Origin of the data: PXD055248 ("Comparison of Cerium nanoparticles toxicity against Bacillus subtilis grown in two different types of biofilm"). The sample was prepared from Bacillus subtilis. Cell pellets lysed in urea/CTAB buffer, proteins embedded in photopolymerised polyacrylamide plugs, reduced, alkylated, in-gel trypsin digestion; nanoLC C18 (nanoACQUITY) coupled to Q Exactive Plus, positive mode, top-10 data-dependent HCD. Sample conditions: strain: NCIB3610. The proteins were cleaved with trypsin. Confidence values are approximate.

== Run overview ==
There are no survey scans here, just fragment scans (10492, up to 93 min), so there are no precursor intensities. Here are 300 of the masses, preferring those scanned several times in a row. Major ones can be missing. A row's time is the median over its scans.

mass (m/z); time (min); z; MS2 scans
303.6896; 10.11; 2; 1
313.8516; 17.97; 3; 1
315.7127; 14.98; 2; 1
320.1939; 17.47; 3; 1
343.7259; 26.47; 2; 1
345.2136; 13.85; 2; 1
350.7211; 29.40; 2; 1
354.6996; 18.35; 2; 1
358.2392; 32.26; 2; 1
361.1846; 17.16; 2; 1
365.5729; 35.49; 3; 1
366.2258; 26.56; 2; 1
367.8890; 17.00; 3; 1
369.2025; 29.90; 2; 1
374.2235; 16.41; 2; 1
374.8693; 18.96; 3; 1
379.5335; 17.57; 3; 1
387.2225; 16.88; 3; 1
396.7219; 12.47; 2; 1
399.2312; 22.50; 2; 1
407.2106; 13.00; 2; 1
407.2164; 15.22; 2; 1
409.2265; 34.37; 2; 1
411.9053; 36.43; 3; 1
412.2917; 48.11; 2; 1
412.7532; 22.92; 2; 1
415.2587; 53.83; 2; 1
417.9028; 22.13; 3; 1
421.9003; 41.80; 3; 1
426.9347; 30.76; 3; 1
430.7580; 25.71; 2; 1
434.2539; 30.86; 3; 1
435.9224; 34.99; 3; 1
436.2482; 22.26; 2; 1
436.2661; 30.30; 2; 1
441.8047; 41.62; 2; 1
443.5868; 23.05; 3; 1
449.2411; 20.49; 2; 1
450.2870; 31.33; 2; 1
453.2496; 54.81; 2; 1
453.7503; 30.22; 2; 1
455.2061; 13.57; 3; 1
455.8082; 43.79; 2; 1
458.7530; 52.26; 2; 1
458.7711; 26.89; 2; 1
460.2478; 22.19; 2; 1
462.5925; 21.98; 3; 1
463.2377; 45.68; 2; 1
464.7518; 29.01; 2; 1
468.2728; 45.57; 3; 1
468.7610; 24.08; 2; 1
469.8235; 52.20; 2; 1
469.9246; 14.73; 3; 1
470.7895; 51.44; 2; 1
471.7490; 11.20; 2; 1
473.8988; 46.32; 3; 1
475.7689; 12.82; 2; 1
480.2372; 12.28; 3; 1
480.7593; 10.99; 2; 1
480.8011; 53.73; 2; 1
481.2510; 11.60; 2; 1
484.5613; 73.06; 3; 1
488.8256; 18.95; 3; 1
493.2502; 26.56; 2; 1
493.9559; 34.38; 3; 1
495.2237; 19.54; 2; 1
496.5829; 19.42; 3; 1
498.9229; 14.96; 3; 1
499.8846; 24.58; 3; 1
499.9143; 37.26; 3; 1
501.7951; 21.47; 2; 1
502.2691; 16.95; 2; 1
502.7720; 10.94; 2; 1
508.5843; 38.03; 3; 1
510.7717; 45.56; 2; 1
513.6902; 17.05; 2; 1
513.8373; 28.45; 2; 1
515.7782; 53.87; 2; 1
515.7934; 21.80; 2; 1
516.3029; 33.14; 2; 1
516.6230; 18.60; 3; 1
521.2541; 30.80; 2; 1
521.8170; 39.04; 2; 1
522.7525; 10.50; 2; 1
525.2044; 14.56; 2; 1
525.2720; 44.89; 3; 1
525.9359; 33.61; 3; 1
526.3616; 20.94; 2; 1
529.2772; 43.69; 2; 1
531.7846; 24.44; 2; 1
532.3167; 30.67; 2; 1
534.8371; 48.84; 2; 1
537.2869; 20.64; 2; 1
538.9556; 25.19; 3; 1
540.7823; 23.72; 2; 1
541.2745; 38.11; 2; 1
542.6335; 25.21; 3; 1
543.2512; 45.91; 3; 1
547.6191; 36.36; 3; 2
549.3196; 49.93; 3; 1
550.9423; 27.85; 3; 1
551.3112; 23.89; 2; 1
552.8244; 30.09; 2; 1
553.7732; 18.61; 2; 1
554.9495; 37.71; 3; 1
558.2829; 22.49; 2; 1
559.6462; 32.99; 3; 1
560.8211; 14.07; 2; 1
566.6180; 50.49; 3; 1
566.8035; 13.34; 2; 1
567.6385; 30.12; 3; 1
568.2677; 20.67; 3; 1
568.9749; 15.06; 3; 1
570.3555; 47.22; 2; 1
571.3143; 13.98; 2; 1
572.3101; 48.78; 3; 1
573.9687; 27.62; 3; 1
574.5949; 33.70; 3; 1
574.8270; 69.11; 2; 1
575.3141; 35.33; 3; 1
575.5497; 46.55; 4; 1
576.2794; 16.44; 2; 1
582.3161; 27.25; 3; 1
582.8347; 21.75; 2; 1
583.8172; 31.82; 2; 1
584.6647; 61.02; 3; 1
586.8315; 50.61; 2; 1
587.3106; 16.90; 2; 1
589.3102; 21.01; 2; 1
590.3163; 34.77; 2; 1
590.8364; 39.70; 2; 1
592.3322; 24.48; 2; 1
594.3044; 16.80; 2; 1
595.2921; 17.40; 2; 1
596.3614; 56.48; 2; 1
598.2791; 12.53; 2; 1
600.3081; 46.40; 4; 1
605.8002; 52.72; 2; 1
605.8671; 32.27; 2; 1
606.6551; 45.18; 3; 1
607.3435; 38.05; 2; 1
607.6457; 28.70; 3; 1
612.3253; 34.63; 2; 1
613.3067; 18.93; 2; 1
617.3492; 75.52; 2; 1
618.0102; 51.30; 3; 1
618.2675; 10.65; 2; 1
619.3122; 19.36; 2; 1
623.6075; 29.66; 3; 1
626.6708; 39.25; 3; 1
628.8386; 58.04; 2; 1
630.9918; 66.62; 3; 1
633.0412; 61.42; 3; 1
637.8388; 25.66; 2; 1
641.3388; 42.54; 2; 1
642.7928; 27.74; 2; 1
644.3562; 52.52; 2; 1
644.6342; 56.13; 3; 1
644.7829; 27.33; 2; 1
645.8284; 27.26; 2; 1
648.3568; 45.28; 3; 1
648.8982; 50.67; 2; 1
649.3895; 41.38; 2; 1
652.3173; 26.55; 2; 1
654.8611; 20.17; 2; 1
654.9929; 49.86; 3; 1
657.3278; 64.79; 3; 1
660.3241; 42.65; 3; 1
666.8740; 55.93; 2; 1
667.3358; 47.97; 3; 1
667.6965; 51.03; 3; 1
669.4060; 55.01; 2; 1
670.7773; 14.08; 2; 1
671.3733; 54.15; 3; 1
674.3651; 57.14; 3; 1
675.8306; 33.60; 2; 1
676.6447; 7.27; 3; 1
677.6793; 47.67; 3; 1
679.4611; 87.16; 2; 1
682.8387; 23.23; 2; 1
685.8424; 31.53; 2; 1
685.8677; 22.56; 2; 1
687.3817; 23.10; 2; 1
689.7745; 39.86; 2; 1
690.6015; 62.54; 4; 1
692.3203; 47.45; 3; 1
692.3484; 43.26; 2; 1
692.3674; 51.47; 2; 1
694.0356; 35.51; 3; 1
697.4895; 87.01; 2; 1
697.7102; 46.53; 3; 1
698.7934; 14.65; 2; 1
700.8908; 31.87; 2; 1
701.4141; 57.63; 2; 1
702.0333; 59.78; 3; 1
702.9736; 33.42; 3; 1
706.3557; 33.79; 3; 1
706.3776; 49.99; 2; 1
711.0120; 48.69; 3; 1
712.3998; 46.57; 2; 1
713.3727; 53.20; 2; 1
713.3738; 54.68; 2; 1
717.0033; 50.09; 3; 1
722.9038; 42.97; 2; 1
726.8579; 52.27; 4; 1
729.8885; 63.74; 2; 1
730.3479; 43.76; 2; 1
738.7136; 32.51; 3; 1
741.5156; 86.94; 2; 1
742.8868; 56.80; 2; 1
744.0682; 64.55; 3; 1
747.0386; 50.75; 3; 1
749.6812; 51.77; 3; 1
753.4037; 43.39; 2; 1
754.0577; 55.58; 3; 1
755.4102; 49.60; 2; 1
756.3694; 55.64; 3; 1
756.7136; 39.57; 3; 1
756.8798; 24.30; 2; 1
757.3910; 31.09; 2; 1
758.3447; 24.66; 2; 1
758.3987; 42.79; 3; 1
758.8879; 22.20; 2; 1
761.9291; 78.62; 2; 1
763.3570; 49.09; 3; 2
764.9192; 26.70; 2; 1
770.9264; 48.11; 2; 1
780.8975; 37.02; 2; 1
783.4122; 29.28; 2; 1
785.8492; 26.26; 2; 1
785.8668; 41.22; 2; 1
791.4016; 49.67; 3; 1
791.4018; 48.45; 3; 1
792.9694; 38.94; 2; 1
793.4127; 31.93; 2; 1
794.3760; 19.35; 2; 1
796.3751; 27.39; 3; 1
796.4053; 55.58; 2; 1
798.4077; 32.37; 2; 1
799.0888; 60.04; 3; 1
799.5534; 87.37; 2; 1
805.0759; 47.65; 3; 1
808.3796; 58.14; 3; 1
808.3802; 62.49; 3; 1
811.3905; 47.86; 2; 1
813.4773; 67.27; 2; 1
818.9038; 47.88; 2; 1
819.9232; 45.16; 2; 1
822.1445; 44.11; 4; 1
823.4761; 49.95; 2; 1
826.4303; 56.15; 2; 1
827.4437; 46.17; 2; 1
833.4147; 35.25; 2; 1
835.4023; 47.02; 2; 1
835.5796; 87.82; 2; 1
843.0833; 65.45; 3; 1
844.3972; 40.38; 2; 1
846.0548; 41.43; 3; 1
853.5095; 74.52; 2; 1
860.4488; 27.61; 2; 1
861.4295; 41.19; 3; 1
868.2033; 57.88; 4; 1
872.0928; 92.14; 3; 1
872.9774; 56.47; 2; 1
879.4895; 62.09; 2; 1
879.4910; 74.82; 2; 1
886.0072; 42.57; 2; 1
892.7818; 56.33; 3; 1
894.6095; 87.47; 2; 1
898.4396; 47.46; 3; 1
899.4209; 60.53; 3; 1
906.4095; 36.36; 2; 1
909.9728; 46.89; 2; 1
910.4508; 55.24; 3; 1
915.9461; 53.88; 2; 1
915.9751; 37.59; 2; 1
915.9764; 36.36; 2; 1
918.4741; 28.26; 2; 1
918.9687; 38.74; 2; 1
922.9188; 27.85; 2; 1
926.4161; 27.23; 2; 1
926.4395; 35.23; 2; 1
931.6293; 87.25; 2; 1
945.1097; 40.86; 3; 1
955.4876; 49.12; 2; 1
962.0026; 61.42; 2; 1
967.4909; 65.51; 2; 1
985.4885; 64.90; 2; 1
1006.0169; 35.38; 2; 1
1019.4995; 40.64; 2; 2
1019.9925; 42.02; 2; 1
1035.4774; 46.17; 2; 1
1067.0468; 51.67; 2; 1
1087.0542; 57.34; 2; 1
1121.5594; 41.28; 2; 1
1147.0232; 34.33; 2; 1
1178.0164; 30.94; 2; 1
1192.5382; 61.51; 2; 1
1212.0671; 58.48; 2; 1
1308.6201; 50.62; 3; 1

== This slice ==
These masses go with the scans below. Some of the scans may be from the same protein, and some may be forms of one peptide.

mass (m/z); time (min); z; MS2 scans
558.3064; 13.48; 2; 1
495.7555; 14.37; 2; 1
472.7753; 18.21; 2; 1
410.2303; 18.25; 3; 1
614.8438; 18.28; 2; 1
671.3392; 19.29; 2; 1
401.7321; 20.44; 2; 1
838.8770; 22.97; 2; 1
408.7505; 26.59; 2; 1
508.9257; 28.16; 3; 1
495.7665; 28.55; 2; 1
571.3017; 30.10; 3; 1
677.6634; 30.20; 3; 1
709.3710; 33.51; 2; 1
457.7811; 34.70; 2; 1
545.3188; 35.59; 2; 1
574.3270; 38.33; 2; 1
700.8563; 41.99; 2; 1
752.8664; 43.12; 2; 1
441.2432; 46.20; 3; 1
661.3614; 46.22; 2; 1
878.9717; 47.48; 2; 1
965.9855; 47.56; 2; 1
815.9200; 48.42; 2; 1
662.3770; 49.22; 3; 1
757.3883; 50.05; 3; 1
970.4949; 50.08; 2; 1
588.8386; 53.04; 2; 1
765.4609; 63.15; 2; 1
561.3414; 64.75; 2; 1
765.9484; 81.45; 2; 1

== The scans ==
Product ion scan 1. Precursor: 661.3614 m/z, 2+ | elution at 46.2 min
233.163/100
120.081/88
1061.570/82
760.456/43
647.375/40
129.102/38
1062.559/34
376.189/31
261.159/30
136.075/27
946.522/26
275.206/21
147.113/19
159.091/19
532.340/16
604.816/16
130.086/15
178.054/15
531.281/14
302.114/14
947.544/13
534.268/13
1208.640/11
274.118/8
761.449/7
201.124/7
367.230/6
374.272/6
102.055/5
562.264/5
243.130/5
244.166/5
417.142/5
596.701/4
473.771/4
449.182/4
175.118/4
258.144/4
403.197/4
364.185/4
Peak identities: 147.113 is y1+ +K, 275.206 is y2+ +K, 374.272 is y3+ +V, 532.340 is y5+ +SA, 647.375 is y6+ +D, 760.456 is y7+ +I, 946.522 is y8+ +W, 473.771 is y8++, 1061.570 is y9+ +D, 531.281 is y9++, 1208.640 is y10+ +F, 604.816 is y10++, 261.159 is b2+ +LF, 376.189 is b3+ +D, 562.264 is b4+ +W, 129.102 is y1-H2O+, 130.086 is y1-NH3+, 233.163 is a2+, 534.268 is a4+, 258.144 is int SAV, 274.118 is int DW-CO, 302.114 is int DW, 449.182 is int FDW, 120.081 is F immonium, 159.091 is W immonium
Top candidate: LFDWIDSAVKK
Estimated confidence: firm, 99%

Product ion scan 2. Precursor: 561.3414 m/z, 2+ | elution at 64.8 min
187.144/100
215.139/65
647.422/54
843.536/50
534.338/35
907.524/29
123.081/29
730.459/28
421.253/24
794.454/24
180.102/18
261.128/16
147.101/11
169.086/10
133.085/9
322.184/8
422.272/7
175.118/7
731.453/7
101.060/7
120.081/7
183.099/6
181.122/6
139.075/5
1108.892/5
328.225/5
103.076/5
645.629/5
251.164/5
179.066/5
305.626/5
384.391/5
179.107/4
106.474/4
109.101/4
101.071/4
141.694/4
Peak identities: 175.118 is y1+ +R, 322.184 is y2+ +F, 421.253 is y3+ +V, 534.338 is y4+ +I, 647.422 is y5+ +L, 794.454 is y6+ +M(ox), 215.139 is b2+ +TL, 328.225 is b3+ +L, 730.459 is y6-CH4SO+, 843.536 is y7-CH4SO+, 187.144 is a2+, 261.128 is int LM(ox), 120.081 is F immonium
Top candidate: TLLM(ox)LIVFR
Estimated confidence: firm, 99%

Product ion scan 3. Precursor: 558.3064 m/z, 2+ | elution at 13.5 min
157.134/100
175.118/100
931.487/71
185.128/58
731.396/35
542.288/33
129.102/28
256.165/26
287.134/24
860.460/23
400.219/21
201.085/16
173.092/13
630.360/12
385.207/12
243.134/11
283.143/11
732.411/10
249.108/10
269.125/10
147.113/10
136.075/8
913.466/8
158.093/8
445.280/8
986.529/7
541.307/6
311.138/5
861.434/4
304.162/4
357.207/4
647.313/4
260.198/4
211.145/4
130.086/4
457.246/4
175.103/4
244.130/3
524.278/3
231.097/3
Peak identities: 147.113 is y1+ +K, 260.198 is y2+ +I, 445.280 is y4+ +GQ, 630.360 is y6+ +AN, 731.396 is y7+ +T, 860.460 is y8+ +E, 931.487 is y9+ +A, 185.128 is b2+ +AI, 256.165 is b3+ +A, 385.207 is b4+ +E, 129.102 is y1-H2O+, 130.086 is y1-NH3+, 542.288 is y5-NH3+, 357.207 is y7-H2O++, 913.466 is y9-H2O+, 457.246 is y9-H2O++, 157.134 is a2+, 173.092 is int TA, 231.097 is int ET, 269.125 is int TAN-H2O, 287.134 is int TAN
Top candidate: AIAETANGQIK
Estimated confidence: firm, 99%

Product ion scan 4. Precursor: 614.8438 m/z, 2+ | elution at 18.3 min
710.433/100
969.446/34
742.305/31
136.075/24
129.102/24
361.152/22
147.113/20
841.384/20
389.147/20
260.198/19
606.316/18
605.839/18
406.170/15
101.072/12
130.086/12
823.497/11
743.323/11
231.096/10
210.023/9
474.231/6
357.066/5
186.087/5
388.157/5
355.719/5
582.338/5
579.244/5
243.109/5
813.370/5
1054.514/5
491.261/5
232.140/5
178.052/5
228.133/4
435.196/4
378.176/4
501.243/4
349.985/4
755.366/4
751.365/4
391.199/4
Peak identities: 147.113 is y1+ +K, 710.433 is y7+, 355.719 is y7++, 186.087 is b2+ +QG, 243.109 is b3+ +G, 406.170 is b4+ +Y, 129.102 is y1-H2O+, 130.086 is y1-NH3+, 388.157 is b4-H2O+, 389.147 is b4-NH3+, 501.243 is b5-H2O+, 755.366 is b8-NH3+, 101.072 is a1+, 378.176 is a4+, 605.839 is parent-H2O++, 391.199 is int GGYI, 136.075 is Y immonium
Top candidate: QGGYIPGVRPGK
Estimated confidence: good, 90%

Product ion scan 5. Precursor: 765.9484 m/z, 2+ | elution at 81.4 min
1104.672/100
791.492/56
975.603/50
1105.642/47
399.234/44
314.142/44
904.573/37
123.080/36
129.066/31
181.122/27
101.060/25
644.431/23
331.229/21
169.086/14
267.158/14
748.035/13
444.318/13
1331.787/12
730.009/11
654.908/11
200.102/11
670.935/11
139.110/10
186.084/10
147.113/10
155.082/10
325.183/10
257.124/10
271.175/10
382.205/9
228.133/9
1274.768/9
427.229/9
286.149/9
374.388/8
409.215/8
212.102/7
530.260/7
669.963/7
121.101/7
Peak identities: 147.113 is y1+ +K, 331.229 is y3+ +AI, 444.318 is y4+ +L, 644.431 is y6+ +SI, 791.492 is y7+ +F, 904.573 is y8+ +I, 1104.672 is y10+ +EA, 1274.768 is y12+ +GI, 1331.787 is y13+ +G, 129.066 is b2+ +GA, 200.102 is b3+ +A, 257.124 is b4+ +G, 314.142 is b5+ +G, 427.229 is b6+ +I, 409.215 is b6-H2O+, 286.149 is a5+, 399.234 is a6+, 228.133 is int GGI
Top candidate: GAAGGIEAIFSILAIK
Estimated confidence: firm, 99%

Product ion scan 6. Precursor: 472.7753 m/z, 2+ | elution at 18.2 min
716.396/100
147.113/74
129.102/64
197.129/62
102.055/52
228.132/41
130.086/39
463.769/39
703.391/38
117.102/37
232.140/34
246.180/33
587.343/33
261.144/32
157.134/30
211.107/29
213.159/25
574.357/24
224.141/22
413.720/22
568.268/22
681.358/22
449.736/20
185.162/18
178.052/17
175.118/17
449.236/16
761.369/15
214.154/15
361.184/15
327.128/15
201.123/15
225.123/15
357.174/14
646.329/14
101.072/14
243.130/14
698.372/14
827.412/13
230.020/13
Peak identities: 147.113 is y1+ +K, 246.180 is y2+ +V, 574.357 is y5+ +SQL, 703.391 is y6+ +E, 129.102 is y1-H2O+, 130.086 is y1-NH3+, 224.141 is b2-H2O+, 225.123 is b2-NH3+, 568.268 is b5-H2O+, 681.358 is b6-H2O+, 101.072 is a1+, 214.154 is a2+, 463.769 is parent-H2O++, 102.055 is E immonium
Top candidate: QLESQLVK
Estimated confidence: firm, 99%

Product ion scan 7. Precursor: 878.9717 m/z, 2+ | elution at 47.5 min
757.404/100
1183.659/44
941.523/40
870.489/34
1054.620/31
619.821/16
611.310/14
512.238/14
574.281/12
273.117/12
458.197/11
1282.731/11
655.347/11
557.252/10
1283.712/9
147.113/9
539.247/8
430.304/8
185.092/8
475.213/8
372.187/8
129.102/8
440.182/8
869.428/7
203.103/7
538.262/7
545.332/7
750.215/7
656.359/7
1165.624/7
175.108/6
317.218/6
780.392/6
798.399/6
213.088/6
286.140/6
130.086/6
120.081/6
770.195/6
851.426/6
Peak identities: 147.113 is y1+ +K, 317.218 is y3+ +AV, 430.304 is y4+ +L, 545.332 is y5+ +D, 757.404 is y7+ +PD, 870.489 is y8+ +I, 941.523 is y9+ +A, 1054.620 is y10+ +L, 1183.659 is y11+ +E, 1282.731 is y12+ +V, 203.103 is b2+ +TT, 475.213 is b5+ +TGN, 574.281 is b6+ +V, 129.102 is y1-H2O+, 130.086 is y1-NH3+, 1165.624 is y11-H2O+, 185.092 is b2-H2O+, 286.140 is b3-H2O+, 458.197 is b5-NH3+, 557.252 is b6-NH3+, 798.399 is b8-H2O+, 869.428 is b9-H2O+, 175.108 is a2+, 213.088 is int PD, 273.117 is int TGN, 372.187 is int TGNV, 512.238 is int PDDLA
Top candidate: TTTGNVELAIPDDLAVK
Estimated confidence: firm, 99%

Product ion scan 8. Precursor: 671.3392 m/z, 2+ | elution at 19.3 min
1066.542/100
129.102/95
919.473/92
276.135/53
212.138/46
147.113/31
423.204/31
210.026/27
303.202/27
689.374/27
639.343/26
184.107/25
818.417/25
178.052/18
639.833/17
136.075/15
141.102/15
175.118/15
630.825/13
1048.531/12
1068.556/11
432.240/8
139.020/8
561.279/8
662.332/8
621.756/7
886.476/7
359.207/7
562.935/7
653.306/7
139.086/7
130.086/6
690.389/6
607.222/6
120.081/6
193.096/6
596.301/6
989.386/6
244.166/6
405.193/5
Peak identities: 175.118 is y1+ +R, 919.473 is y8+, 1066.542 is y9+ +F, 276.135 is b2+ +KM(ox), 423.204 is b3+ +F, 1048.531 is y9-H2O+, 212.138 is b2-CH4SO+, 359.207 is b3-CH4SO+, 405.193 is b3-H2O+, 662.332 is parent-H2O++, 120.081 is F immonium
Top candidate: KM(ox)FVAM(ox)AQDIR
Estimated confidence: fair, 65%

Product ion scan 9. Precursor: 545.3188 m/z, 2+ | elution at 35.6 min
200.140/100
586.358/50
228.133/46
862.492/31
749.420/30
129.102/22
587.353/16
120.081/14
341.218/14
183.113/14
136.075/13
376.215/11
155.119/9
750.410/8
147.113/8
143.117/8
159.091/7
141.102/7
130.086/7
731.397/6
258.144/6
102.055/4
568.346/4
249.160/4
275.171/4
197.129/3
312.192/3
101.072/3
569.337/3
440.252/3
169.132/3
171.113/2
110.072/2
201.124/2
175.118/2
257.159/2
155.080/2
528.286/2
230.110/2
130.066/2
Peak identities: 147.113 is y1+ +K, 275.171 is y2+ +Q, 376.215 is y3+ +T, 586.358 is y5+ +PL, 749.420 is y6+ +Y, 862.492 is y7+ +L, 228.133 is b2+ +NI, 341.218 is b3+ +L, 129.102 is y1-H2O+, 130.086 is y1-NH3+, 257.159 is y2-H2O+, 258.144 is y2-NH3+, 568.346 is y5-H2O+, 569.337 is y5-NH3+, 731.397 is y6-H2O+, 200.140 is a2+, 312.192 is int PLT, 440.252 is int PLTQ, 101.072 is Q immonium, 136.075 is Y immonium
Top candidate: NILYPLTQK
Estimated confidence: firm, 99%

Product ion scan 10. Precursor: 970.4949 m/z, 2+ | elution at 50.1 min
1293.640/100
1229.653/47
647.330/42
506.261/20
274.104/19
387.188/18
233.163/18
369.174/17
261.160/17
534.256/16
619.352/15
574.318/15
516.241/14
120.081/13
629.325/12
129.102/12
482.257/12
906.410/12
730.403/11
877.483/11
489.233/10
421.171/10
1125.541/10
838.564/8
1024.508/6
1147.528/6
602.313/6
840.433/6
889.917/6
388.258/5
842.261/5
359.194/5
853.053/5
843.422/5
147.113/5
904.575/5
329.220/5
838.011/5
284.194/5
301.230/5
Peak identities: 147.113 is y1+ +K, 388.258 is y3+ +IQ, 574.318 is y5+ +AD, 730.403 is y7+ +GV, 877.483 is y8+ +F, 1024.508 is y9+ +M(ox), 1125.541 is y10+ +T, 1293.640 is y12+ +PA, 840.433 is y16++, 261.160 is b2+ +IF, 534.256 is b5+ +SEG, 647.330 is b6+ +L, 129.102 is y1-H2O+, 1229.653 is y12-CH4SO+, 516.241 is b5-H2O+, 629.325 is b6-H2O+, 233.163 is a2+, 506.261 is a5+, 274.104 is int SEG, 387.188 is int SEGL, 421.171 is int FSEG, 120.081 is F immonium
Top candidate: IFSEGLPATM(ox)FGVADIQK
Estimated confidence: firm, 99%

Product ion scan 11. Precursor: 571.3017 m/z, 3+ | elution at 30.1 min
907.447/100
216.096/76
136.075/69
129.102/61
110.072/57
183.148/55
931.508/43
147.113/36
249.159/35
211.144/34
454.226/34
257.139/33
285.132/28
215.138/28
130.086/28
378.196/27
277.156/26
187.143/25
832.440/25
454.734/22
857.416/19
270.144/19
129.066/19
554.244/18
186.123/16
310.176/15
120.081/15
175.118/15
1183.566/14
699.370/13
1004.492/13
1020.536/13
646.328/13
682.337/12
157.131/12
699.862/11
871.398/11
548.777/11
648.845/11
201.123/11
Peak identities: 147.113 is y1+ +K, 554.244 is y4+ +EYD, 682.337 is y5+ +K, 907.447 is y7+ +PQ, 454.226 is y7++, 1020.536 is y8+ +I, 648.845 is y10++ +LY, 699.370 is y11++ +T, 216.096 is b2+ +TN, 129.102 is y1-H2O+, 130.086 is y1-NH3+, 136.075 is Y immonium
Top candidate: TNVTLYIPQKEYDK
Estimated confidence: firm, 99%

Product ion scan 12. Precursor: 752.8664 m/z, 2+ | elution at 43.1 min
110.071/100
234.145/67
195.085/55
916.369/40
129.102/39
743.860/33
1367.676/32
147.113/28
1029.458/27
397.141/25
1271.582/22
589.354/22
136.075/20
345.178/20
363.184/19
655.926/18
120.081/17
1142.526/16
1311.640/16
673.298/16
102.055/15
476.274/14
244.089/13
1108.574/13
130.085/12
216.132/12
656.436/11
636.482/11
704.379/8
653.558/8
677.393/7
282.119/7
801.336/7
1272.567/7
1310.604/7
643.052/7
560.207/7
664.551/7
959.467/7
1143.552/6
Peak identities: 147.113 is y1+ +K, 234.145 is y2+ +S, 363.184 is y3+ +E, 476.274 is y4+ +L, 589.354 is y5+ +L, 704.379 is y6+ +D, 1108.574 is y9+ +YLQ, 1367.676 is y12+ +GSD, 195.085 is b2+ +HG, 282.119 is b3+ +S, 397.141 is b4+ +D, 560.207 is b5+ +Y, 673.298 is b6+ +L, 801.336 is b7+ +Q, 916.369 is b8+ +D, 1029.458 is b9+ +L, 1142.526 is b10+ +L, 1271.582 is b11+ +E, 129.102 is y1-H2O+, 130.085 is y1-NH3+, 216.132 is y2-H2O+, 345.178 is y3-H2O+, 743.860 is parent-H2O++, 244.089 is int QD, 102.055 is E immonium, 110.071 is H immonium, 136.075 is Y immonium
Top candidate: HGSDYLQDLLESK
Estimated confidence: firm, 99%

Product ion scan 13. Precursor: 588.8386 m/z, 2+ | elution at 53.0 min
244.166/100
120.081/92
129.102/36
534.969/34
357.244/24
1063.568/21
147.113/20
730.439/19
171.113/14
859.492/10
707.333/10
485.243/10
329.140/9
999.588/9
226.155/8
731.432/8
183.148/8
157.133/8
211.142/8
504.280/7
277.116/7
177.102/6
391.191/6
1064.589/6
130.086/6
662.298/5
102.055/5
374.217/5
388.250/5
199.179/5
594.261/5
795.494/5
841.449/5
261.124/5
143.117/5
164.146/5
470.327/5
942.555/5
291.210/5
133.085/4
Peak identities: 147.113 is y1+ +K, 244.166 is y2+ +P, 357.244 is y3+ +L, 470.327 is y4+ +L, 730.439 is y6+ +M(ox)I, 859.492 is y7+ +E, 1063.568 is y9+ +GF, 171.113 is b2+ +LG, 594.261 is b5+ +FEM(ox), 707.333 is b6+ +I, 129.102 is y1-H2O+, 130.086 is y1-NH3+, 226.155 is y2-H2O+, 795.494 is y7-CH4SO+, 942.555 is y8-CH4SO+, 143.117 is a2+, 183.148 is int LP-CO, 211.142 is int LP, 261.124 is int M(ox)I, 277.116 is int FE, 102.055 is E immonium, 120.081 is F immonium
Top candidate: LGFEM(ox)ILLPK
Estimated confidence: firm, 99%

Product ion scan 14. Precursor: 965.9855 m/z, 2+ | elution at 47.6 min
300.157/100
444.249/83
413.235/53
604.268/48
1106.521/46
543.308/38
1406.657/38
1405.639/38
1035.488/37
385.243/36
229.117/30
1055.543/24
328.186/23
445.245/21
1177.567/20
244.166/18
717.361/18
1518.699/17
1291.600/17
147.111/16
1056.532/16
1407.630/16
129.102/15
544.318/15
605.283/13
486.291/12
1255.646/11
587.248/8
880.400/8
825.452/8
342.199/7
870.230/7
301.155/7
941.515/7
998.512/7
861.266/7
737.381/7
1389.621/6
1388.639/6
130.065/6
Peak identities: 147.111 is y1+ +K, 444.249 is y4+ +PAE, 604.268 is y5+ +C(cam), 717.361 is y6+ +I, 1035.488 is y9+ +GNF, 1106.521 is y10+ +A, 1177.567 is y11+ +A, 1291.600 is y12+ +N, 1405.639 is y13+ +N, 229.117 is b2+ +LD, 300.157 is b3+ +A, 413.235 is b4+ +L, 825.452 is b8+, 129.102 is y1-H2O+, 587.248 is y5-NH3+, 1388.639 is y13-NH3+, 737.381 is b7-NH3+, 385.243 is a4+
Top candidate: LDALINNAAGNFIC(cam)PAEK
Estimated confidence: firm, 99%

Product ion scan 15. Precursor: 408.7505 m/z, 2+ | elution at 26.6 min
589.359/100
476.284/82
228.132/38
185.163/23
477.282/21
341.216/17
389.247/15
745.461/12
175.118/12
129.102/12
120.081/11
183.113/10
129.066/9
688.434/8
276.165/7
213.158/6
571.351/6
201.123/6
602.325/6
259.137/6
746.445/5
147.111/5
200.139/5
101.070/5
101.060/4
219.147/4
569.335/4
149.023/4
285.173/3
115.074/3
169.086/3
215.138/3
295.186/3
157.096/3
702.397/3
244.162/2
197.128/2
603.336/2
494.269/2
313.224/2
Peak identities: 175.118 is y1+ +R, 276.165 is y2+ +T, 389.247 is y3+ +L, 476.284 is y4+ +S, 589.359 is y5+ +L, 295.186 is y5++, 688.434 is y6+ +V, 745.461 is y7+ +G, 129.066 is b2+ +AG, 228.132 is b3+ +V, 341.216 is b4+ +L, 259.137 is y2-NH3+, 571.351 is y5-H2O+, 101.070 is a2+, 200.139 is a3+, 313.224 is a4+, 129.102 is int GV-CO, 157.096 is int GV, 183.113 is int LS-H2O, 185.163 is int VL-CO, 197.128 is int LT-H2O, 201.123 is int LS, 213.158 is int VL, 215.138 is int LT
Top candidate: AGVLSLTR
Estimated confidence: firm, 99%

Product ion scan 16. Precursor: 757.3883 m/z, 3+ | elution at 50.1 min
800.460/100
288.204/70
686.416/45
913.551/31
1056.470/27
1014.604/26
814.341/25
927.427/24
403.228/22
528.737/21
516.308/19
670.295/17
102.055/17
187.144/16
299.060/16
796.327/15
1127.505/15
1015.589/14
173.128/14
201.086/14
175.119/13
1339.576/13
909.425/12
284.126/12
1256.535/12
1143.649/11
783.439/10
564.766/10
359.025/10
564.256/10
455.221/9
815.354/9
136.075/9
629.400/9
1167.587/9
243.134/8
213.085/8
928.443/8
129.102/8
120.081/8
Peak identities: 175.119 is y1+ +R, 288.204 is y2+ +L, 403.228 is y3+ +D, 516.308 is y4+ +I, 629.400 is y5+ +L, 686.416 is y6+ +G, 800.460 is y7+ +N, 913.551 is y8+ +I, 1014.604 is y9+ +T, 1143.649 is y10+ +E, 814.341 is b8+, 927.427 is b9+ +I, 1056.470 is b10+ +E, 528.737 is b10++, 1127.505 is b11+ +A, 564.256 is b11++, 1256.535 is b12+ +E, 783.439 is y7-NH3+, 796.327 is b8-H2O+, 909.425 is b9-H2O+, 455.221 is b9-H2O++, 1339.576 is b13-H2O+, 670.295 is b13-H2O++, 201.086 is int EA, 243.134 is int IE, 102.055 is E immonium
Top candidate: LASHSC(cam)GTIEAETINGLIDLR
Estimated confidence: firm, 99%

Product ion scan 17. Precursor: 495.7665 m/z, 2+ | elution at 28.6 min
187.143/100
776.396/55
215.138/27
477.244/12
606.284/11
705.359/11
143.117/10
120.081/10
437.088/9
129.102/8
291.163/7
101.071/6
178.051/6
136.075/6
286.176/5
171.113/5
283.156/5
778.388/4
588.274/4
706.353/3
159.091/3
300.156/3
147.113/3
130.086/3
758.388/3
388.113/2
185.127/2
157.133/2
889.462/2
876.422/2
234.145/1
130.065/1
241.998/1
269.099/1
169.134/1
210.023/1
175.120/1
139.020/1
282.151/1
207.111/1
Peak identities: 147.113 is y1+ +K, 234.145 is y2+ +S, 291.163 is y3+ +G, 477.244 is y4+ +W, 606.284 is y5+ +E, 705.359 is y6+ +V, 776.396 is y7+ +A, 889.462 is y8+ +L, 215.138 is b2+ +TL, 286.176 is b3+ +A, 129.102 is y1-H2O+, 130.086 is y1-NH3+, 588.274 is y5-H2O+, 758.388 is y7-H2O+, 187.143 is a2+, 143.117 is int AV-CO, 157.133 is int LA-CO, 171.113 is int AV, 185.127 is int LA, 300.156 is int AVE, 159.091 is W immonium
Top candidate: TLAVEWGSK
Estimated confidence: firm, 99%

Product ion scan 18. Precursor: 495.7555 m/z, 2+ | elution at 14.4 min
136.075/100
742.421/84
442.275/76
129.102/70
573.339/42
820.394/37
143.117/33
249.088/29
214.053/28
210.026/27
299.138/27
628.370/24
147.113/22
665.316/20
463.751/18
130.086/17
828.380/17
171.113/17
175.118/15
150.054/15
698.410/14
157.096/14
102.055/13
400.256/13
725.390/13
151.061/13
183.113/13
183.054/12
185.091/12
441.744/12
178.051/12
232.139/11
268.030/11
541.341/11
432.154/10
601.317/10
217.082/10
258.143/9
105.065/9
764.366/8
Peak identities: 175.118 is y1+ +R, 232.139 is y2+ +G, 442.275 is y4+ +PL, 541.341 is y5+ +V, 628.370 is y6+ +S, 742.421 is y7+ +N, 249.088 is b2+ +TM(ox), 725.390 is y7-NH3+, 185.091 is b2-CH4SO+, 432.154 is b4-H2O+, 463.751 is parent-CH4SO++
Top candidate: TM(ox)NSVPLGR
Estimated confidence: firm, 99%

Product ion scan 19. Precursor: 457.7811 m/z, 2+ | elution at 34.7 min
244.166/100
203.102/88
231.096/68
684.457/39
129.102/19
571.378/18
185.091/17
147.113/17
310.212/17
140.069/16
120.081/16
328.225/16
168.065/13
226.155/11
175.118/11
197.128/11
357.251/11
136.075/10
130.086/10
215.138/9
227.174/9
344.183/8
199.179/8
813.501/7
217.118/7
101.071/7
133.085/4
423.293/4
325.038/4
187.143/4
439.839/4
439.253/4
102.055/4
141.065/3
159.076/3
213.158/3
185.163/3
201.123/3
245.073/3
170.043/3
Peak identities: 147.113 is y1+ +K, 244.166 is y2+ +P, 357.251 is y3+ +I, 571.378 is y5+ +LT, 684.457 is y6+ +L, 813.501 is y7+ +E, 231.096 is b2+ +TE, 344.183 is b3+ +L, 129.102 is y1-H2O+, 130.086 is y1-NH3+, 226.155 is y2-H2O+, 439.253 is b4-H2O+, 203.102 is a2+, 187.143 is int LT-CO, 197.128 is int LT-H2O, 199.179 is int LL-CO, 215.138 is int LT, 227.174 is int LL, 310.212 is int LLT-H2O, 328.225 is int LLT, 102.055 is E immonium
Top candidate: TELLTIPK
Estimated confidence: firm, 99%

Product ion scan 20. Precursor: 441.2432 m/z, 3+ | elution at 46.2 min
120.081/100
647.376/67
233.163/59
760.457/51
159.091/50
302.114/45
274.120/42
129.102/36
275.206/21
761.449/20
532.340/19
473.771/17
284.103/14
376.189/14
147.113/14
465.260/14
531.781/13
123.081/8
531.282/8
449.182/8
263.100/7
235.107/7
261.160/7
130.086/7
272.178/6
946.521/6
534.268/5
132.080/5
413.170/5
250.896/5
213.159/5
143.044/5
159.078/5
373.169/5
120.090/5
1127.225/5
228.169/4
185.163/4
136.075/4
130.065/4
Same neutral mass as scan 1, at another charge and at about the same time. The peaks in common include that scan's y1+, y2+, y5+, y6+, y7+, y8+, y8++ and y9++.
Peak identities: 147.113 is y1+ +K, 275.206 is y2+ +K, 532.340 is y5+ +SAV, 647.376 is y6+ +D, 760.457 is y7+ +I, 946.521 is y8+ +W, 473.771 is y8++, 531.282 is y9++ +D, 261.160 is b2+ +LF, 376.189 is b3+ +D, 129.102 is y1-H2O+, 130.086 is y1-NH3+, 465.260 is y8-NH3++, 233.163 is a2+, 159.078 is int SA, 228.169 is int VK, 235.107 is int FD-CO, 263.100 is int FD, 274.120 is int DW-CO, 302.114 is int DW, 373.169 is int DSAV, 449.182 is int FDW, 120.081 is F immonium, 159.091 is W immonium
Top candidate: LFDWIDSAVKK
Estimated confidence: firm, 99%

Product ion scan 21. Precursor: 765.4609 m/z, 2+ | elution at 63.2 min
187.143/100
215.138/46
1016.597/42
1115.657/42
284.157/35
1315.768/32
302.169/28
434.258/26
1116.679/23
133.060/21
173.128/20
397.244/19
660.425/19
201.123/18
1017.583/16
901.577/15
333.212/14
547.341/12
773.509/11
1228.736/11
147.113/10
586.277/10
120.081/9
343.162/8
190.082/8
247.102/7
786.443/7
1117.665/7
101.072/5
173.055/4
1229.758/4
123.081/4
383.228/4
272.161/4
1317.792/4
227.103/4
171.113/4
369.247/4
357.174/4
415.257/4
Peak identities: 147.113 is y1+ +K, 333.212 is y3+ +SV, 434.258 is y4+ +T, 547.341 is y5+ +I, 660.425 is y6+ +L, 773.509 is y7+ +I, 901.577 is y8+ +Q, 1016.597 is y9+ +D, 1115.657 is y10+ +V, 1228.736 is y11+ +I, 1315.768 is y12+ +S, 215.138 is b2+ +TL, 302.169 is b3+ +S, 415.257 is b4+ +I, 284.157 is b3-H2O+, 397.244 is b4-H2O+, 187.143 is a2+, 173.128 is int LS-CO, 201.123 is int LS, 343.162 is int VDQ, 357.174 is int DQI, 101.072 is Q immonium
Top candidate: TLSIVDQILITSVK
Estimated confidence: firm, 99%

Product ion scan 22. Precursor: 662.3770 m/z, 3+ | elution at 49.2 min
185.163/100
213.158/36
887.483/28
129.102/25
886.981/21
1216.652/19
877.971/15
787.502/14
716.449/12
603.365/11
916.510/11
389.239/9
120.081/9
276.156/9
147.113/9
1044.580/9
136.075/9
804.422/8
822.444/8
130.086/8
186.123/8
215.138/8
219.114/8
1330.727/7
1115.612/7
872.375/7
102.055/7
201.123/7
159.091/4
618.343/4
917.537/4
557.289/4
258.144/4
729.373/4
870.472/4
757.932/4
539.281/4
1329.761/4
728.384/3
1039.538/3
Peak identities: 147.113 is y1+ +K, 276.156 is y2+ +E, 389.239 is y3+ +I, 603.365 is y5+ +TL, 716.449 is y6+ +L, 787.502 is y7+ +A, 1044.580 is y9+ +QE, 1115.612 is y10+ +A, 1216.652 is y11+ +T, 1329.761 is y12+ +L, 757.932 is y14++ +GK, 822.444 is y15++ +E, 886.981 is y16++ +E, 213.158 is b2+ +LV, 870.472 is b8+, 129.102 is y1-H2O+, 130.086 is y1-NH3+, 258.144 is y2-H2O+, 877.971 is y16-H2O++, 185.163 is a2+, 186.123 is int GK, 215.138 is int LT, 102.055 is E immonium, 887.483 is y16++ isotope
Top candidate: LVEEGKLTAQEALTLIEK
Estimated confidence: firm, 99%

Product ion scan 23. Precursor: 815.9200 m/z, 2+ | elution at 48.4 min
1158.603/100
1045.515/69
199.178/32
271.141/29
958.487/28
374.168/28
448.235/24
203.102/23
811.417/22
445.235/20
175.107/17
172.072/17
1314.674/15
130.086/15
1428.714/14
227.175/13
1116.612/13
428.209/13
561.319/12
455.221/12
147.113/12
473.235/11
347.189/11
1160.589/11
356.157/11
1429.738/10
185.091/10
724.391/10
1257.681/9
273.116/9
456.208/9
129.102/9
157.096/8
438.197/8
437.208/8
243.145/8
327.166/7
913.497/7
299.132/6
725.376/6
Peak identities: 147.113 is y1+ +K, 347.189 is y3+ +AE, 448.235 is y4+ +T, 561.319 is y5+ +L, 724.391 is y6+ +Y, 811.417 is y7+ +S, 958.487 is y8+ +F, 1045.515 is y9+ +S, 1158.603 is y10+ +L, 1257.681 is y11+ +V, 1314.674 is y12+ +G, 1428.714 is y13+ +N, 203.102 is b2+ +TT, 374.168 is b4+ +NG, 473.235 is b5+ +V, 129.102 is y1-H2O+, 130.086 is y1-NH3+, 185.091 is b2-H2O+, 299.132 is b3-H2O+, 356.157 is b4-H2O+, 455.221 is b5-H2O+, 456.208 is b5-NH3+, 175.107 is a2+, 157.096 is int GV, 172.072 is int NG, 271.141 is int NGV, 273.116 is int TNG
Top candidate: TTNGVLSFSYLTAEK
Estimated confidence: firm, 99%

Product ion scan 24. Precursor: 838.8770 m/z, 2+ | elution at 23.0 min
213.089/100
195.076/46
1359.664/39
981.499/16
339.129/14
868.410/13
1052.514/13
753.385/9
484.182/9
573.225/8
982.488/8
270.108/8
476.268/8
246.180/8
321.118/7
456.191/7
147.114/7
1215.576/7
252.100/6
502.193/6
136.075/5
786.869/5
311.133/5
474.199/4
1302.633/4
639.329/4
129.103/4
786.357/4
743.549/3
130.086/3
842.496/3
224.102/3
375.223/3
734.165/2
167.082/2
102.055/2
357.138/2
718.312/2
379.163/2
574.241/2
Peak identities: no assignments
Top candidate: not identified

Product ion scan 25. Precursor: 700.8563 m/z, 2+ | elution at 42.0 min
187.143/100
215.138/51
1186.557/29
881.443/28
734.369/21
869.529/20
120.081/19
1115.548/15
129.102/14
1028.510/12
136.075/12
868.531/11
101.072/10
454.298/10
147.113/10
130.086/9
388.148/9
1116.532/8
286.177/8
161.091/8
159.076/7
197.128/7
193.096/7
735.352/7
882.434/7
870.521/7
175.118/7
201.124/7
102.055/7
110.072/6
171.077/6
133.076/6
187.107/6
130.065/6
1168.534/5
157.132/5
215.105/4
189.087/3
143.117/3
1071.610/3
Peak identities: 147.113 is y1+ +K, 734.369 is y7+, 881.443 is y8+ +F, 1028.510 is y9+ +F, 1115.548 is y10+ +S, 1186.557 is y11+ +A, 215.138 is b2+ +TI, 286.177 is b3+ +A, 129.102 is y1-H2O+, 130.086 is y1-NH3+, 197.128 is b2-H2O+, 187.143 is a2+, 159.076 is int AS, 201.124 is int VT, 388.148 is int GTND, 120.081 is F immonium
Top candidate: TIASFFGTNDVTK
Estimated confidence: firm, 99%

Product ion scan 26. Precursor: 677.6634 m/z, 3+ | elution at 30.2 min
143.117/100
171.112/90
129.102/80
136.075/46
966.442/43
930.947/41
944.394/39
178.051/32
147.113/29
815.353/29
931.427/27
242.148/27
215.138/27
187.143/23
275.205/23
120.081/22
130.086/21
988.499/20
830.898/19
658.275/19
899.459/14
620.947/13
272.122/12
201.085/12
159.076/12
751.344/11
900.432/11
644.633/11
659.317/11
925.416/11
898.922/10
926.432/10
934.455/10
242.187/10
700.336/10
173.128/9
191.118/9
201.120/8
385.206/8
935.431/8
Peak identities: 147.113 is y1+ +K, 275.205 is y2+ +K, 700.336 is y5+ +YM(ox)D, 815.353 is y6+ +D, 944.394 is y7+ +E, 830.898 is y13++, 930.947 is y15++ +AE, 966.442 is y16++ +A, 644.633 is y16+++, 171.112 is b2+ +VA, 242.148 is b3+ +A, 988.499 is b9+, 129.102 is y1-H2O+, 130.086 is y1-NH3+, 934.455 is y16-CH4SO++, 143.117 is a2+, 201.085 is int AE, 272.122 is int AAE, 385.206 is int AAEL, 120.081 is F immonium, 136.075 is Y immonium
Top candidate: VAAELKDFNVEDYM(ox)DKK
Estimated confidence: firm, 99%

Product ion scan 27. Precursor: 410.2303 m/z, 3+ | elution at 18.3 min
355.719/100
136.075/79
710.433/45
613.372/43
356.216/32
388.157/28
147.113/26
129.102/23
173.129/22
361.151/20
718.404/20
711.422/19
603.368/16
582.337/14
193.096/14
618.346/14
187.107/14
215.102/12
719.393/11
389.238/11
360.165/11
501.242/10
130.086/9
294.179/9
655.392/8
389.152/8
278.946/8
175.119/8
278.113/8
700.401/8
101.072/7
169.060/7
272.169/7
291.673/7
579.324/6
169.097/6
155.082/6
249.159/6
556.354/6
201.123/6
The same neutral mass as scan 4, in a different charge state and at about the same time. Recurring here: scan 4's y1+, y7+ and y7++.
Peak identities: 147.113 is y1+ +K, 556.354 is y5+, 613.372 is y6+ +G, 710.433 is y7+ +P, 355.719 is y7++, 129.102 is y1-H2O+, 130.086 is y1-NH3+, 187.107 is y2-NH3+, 169.060 is b2-NH3+, 388.157 is b4-H2O+, 389.152 is b4-NH3+, 501.242 is b5-H2O+, 101.072 is a1+, 155.082 is int PG, 278.113 is int GGY, 136.075 is Y immonium
Top candidate: QGGYIPGVRPGK
Estimated confidence: good, 90%

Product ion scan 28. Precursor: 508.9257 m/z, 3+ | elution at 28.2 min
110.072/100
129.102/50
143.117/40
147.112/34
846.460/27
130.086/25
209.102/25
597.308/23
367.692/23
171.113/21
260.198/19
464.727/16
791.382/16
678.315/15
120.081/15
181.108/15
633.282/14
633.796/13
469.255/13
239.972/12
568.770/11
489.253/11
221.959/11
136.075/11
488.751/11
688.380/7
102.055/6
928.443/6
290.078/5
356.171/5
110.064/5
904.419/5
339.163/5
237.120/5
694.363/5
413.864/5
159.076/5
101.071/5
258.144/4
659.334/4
Peak identities: 147.112 is y1+ +K, 260.198 is y2+ +I, 678.315 is y5+ +EC(cam)E, 791.382 is y6+ +I, 928.443 is y7+ +H, 464.727 is y7++, 694.363 is y11++, 209.102 is b2+ +HA, 356.171 is b3+ +F, 469.255 is b4+ +L, 597.308 is b5+ +Q, 367.692 is b6++ +H, 488.751 is b8++ +IE, 568.770 is b9++ +C(cam), 633.282 is b10++ +E, 129.102 is y1-H2O+, 130.086 is y1-NH3+, 181.108 is a2+, 290.078 is int EC(cam), 101.071 is Q immonium, 102.055 is E immonium, 110.072 is H immonium, 120.081 is F immonium, 489.253 is b8++ isotope
Top candidate: HAFLQHIEC(cam)EIK
Estimated confidence: firm, 99%

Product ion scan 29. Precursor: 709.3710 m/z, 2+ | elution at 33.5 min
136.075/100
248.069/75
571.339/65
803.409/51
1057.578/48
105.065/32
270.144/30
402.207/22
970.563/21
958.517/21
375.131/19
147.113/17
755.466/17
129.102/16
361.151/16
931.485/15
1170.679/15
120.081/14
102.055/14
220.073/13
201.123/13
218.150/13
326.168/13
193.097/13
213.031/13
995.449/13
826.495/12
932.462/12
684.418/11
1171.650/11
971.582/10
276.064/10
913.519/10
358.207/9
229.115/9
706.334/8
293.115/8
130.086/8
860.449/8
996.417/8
Peak identities: 147.113 is y1+ +K, 571.339 is y5+, 684.418 is y6+ +L, 755.466 is y7+ +A, 826.495 is y8+ +A, 913.519 is y9+ +S, 970.563 is y10+ +G, 1057.578 is y11+ +S, 1170.679 is y12+ +L, 248.069 is b2+ +SC(cam), 361.151 is b3+ +L, 129.102 is y1-H2O+, 130.086 is y1-NH3+, 220.073 is a2+, 326.168 is int PVE, 102.055 is E immonium
Top candidate: SC(cam)LSGSAALPVEVK
Estimated confidence: firm, 99%

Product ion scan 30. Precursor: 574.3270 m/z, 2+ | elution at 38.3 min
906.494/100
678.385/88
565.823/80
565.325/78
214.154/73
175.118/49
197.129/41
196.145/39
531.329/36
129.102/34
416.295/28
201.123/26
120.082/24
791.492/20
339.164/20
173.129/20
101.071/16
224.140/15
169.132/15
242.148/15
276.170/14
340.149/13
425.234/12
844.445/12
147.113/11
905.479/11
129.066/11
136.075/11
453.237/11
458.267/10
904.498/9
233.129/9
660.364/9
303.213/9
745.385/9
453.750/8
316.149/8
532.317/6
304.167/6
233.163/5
Peak identities: 175.118 is y1+ +R, 303.213 is y2+ +K, 416.295 is y3+ +I, 531.329 is y4+ +D, 678.385 is y5+ +F, 791.492 is y6+ +I, 906.494 is y7+ +D, 453.750 is y7++, 242.148 is b2+ +QI, 224.140 is b2-H2O+, 339.164 is b3-H2O+, 340.149 is b3-NH3+, 453.237 is b4-NH3+, 101.071 is a1+, 214.154 is a2+, 565.325 is parent-H2O++, 565.823 is parent-NH3++, 120.082 is F immonium
Top candidate: QIDIFDIKR
Estimated confidence: firm, 99%

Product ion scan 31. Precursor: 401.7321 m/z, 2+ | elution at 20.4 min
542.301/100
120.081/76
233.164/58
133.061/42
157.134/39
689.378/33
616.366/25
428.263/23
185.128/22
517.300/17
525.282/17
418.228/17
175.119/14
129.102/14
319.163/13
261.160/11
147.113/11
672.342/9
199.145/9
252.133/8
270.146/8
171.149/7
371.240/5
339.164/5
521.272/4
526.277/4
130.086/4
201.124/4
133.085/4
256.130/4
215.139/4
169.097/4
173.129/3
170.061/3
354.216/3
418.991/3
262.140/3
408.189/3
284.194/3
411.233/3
Peak identities: 175.119 is y1+ +R, 371.240 is y3+ +PV, 428.263 is y4+ +G, 542.301 is y5+ +N, 689.378 is y6+ +F, 261.160 is b2+ +LF, 354.216 is y3-NH3+, 411.233 is y4-NH3+, 525.282 is y5-NH3+, 672.342 is y6-NH3+, 233.164 is a2+, 120.081 is F immonium
Top candidate: LFNGPVR
Estimated confidence: firm, 98%

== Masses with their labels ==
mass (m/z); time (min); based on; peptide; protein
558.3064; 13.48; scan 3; AIAETANGQIK; yvlB
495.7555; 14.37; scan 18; TM(ox)NSVPLGR; fadH
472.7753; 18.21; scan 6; QLESQLVK; secY
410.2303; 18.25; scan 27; QGGYIPGVRPGK; secY
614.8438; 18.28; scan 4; QGGYIPGVRPGK; secY
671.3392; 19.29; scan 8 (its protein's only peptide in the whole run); KM(ox)FVAM(ox)AQDIR (uncertain); relA, if the peptide is right (rests on one peptide)
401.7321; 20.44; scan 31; LFNGPVR; yvlB
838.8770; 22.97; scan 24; unlabelled; -
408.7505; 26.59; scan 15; AGVLSLTR; fadH
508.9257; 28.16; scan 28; HAFLQHIEC(cam)EIK; yvlB
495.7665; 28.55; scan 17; TLAVEWGSK; fadH
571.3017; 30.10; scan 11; TNVTLYIPQKEYDK; yvlB
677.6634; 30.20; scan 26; VAAELKDFNVEDYM(ox)DKK; fabF
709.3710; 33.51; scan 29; SC(cam)LSGSAALPVEVK; lcfA
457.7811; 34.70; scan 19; TELLTIPK; lcfA
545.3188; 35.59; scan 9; NILYPLTQK; lcfA
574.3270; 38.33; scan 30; QIDIFDIKR; yqcF
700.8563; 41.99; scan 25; TIASFFGTNDVTK; secY
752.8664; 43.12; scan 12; HGSDYLQDLLESK; yqcF
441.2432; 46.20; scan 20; LFDWIDSAVKK; yvlB
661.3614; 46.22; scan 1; LFDWIDSAVKK; yvlB
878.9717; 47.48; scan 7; TTTGNVELAIPDDLAVK; yvlB
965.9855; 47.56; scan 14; LDALINNAAGNFIC(cam)PAEK; fadH
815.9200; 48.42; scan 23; TTNGVLSFSYLTAEK; yvlB
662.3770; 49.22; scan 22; LVEEGKLTAQEALTLIEK; yvlB
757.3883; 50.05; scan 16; LASHSC(cam)GTIEAETINGLIDLR; yvlB
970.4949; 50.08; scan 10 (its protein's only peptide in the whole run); IFSEGLPATM(ox)FGVADIQK; yurT (rests on one peptide)
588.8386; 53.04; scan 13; LGFEM(ox)ILLPK; lcfA
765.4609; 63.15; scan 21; TLSIVDQILITSVK; lcfA
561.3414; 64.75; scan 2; TLLM(ox)LIVFR; secY
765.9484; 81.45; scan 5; GAAGGIEAIFSILAIK; fabF

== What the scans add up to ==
- Scans 1, 3, 7, 11, 16, 20, 22, 23, 28 and 31: 9 peptides of Uncharacterized protein YvlB (yvlB, O34628). These scans cover residues 11-28, 70-80, 148-159, 174-187, 192-198, 211-257 and 288-304 of its 365 residues.
- Scans 2, 4, 6, 25 and 27: 4 peptides of Protein translocase subunit SecY (secY, P16336). These scans cover residues 21-29, 286-298, 343-354 and 415-422 of its 431 residues.
- Scans 5 and 26: 2 peptides of 3-oxoacyl-[acyl-carrier-protein] synthase 2 (fabF, O34340). These scans cover residues 50-66 and 343-358 of its 413 residues.
- Scans 9, 13, 19, 21 and 29: 5 peptides of Long-chain-fatty-acid--CoA ligase (lcfA, P94547). These scans cover residues 140-153, 161-169, 194-201, 274-283 and 327-340 of its 560 residues.
- Scans 12 and 30: 2 peptides of Immunity protein YqcF (yqcF, P45941). These scans cover residues 167-188 of its 192 residues.
- Scans 14, 15, 17 and 18: 4 peptides of Probable 2,4-dienoyl-CoA reductase [(2E)-enoyl-CoA-producing] (fadH, O34717). These scans cover residues 81-98, 158-174 and 206-214 of its 254 residues.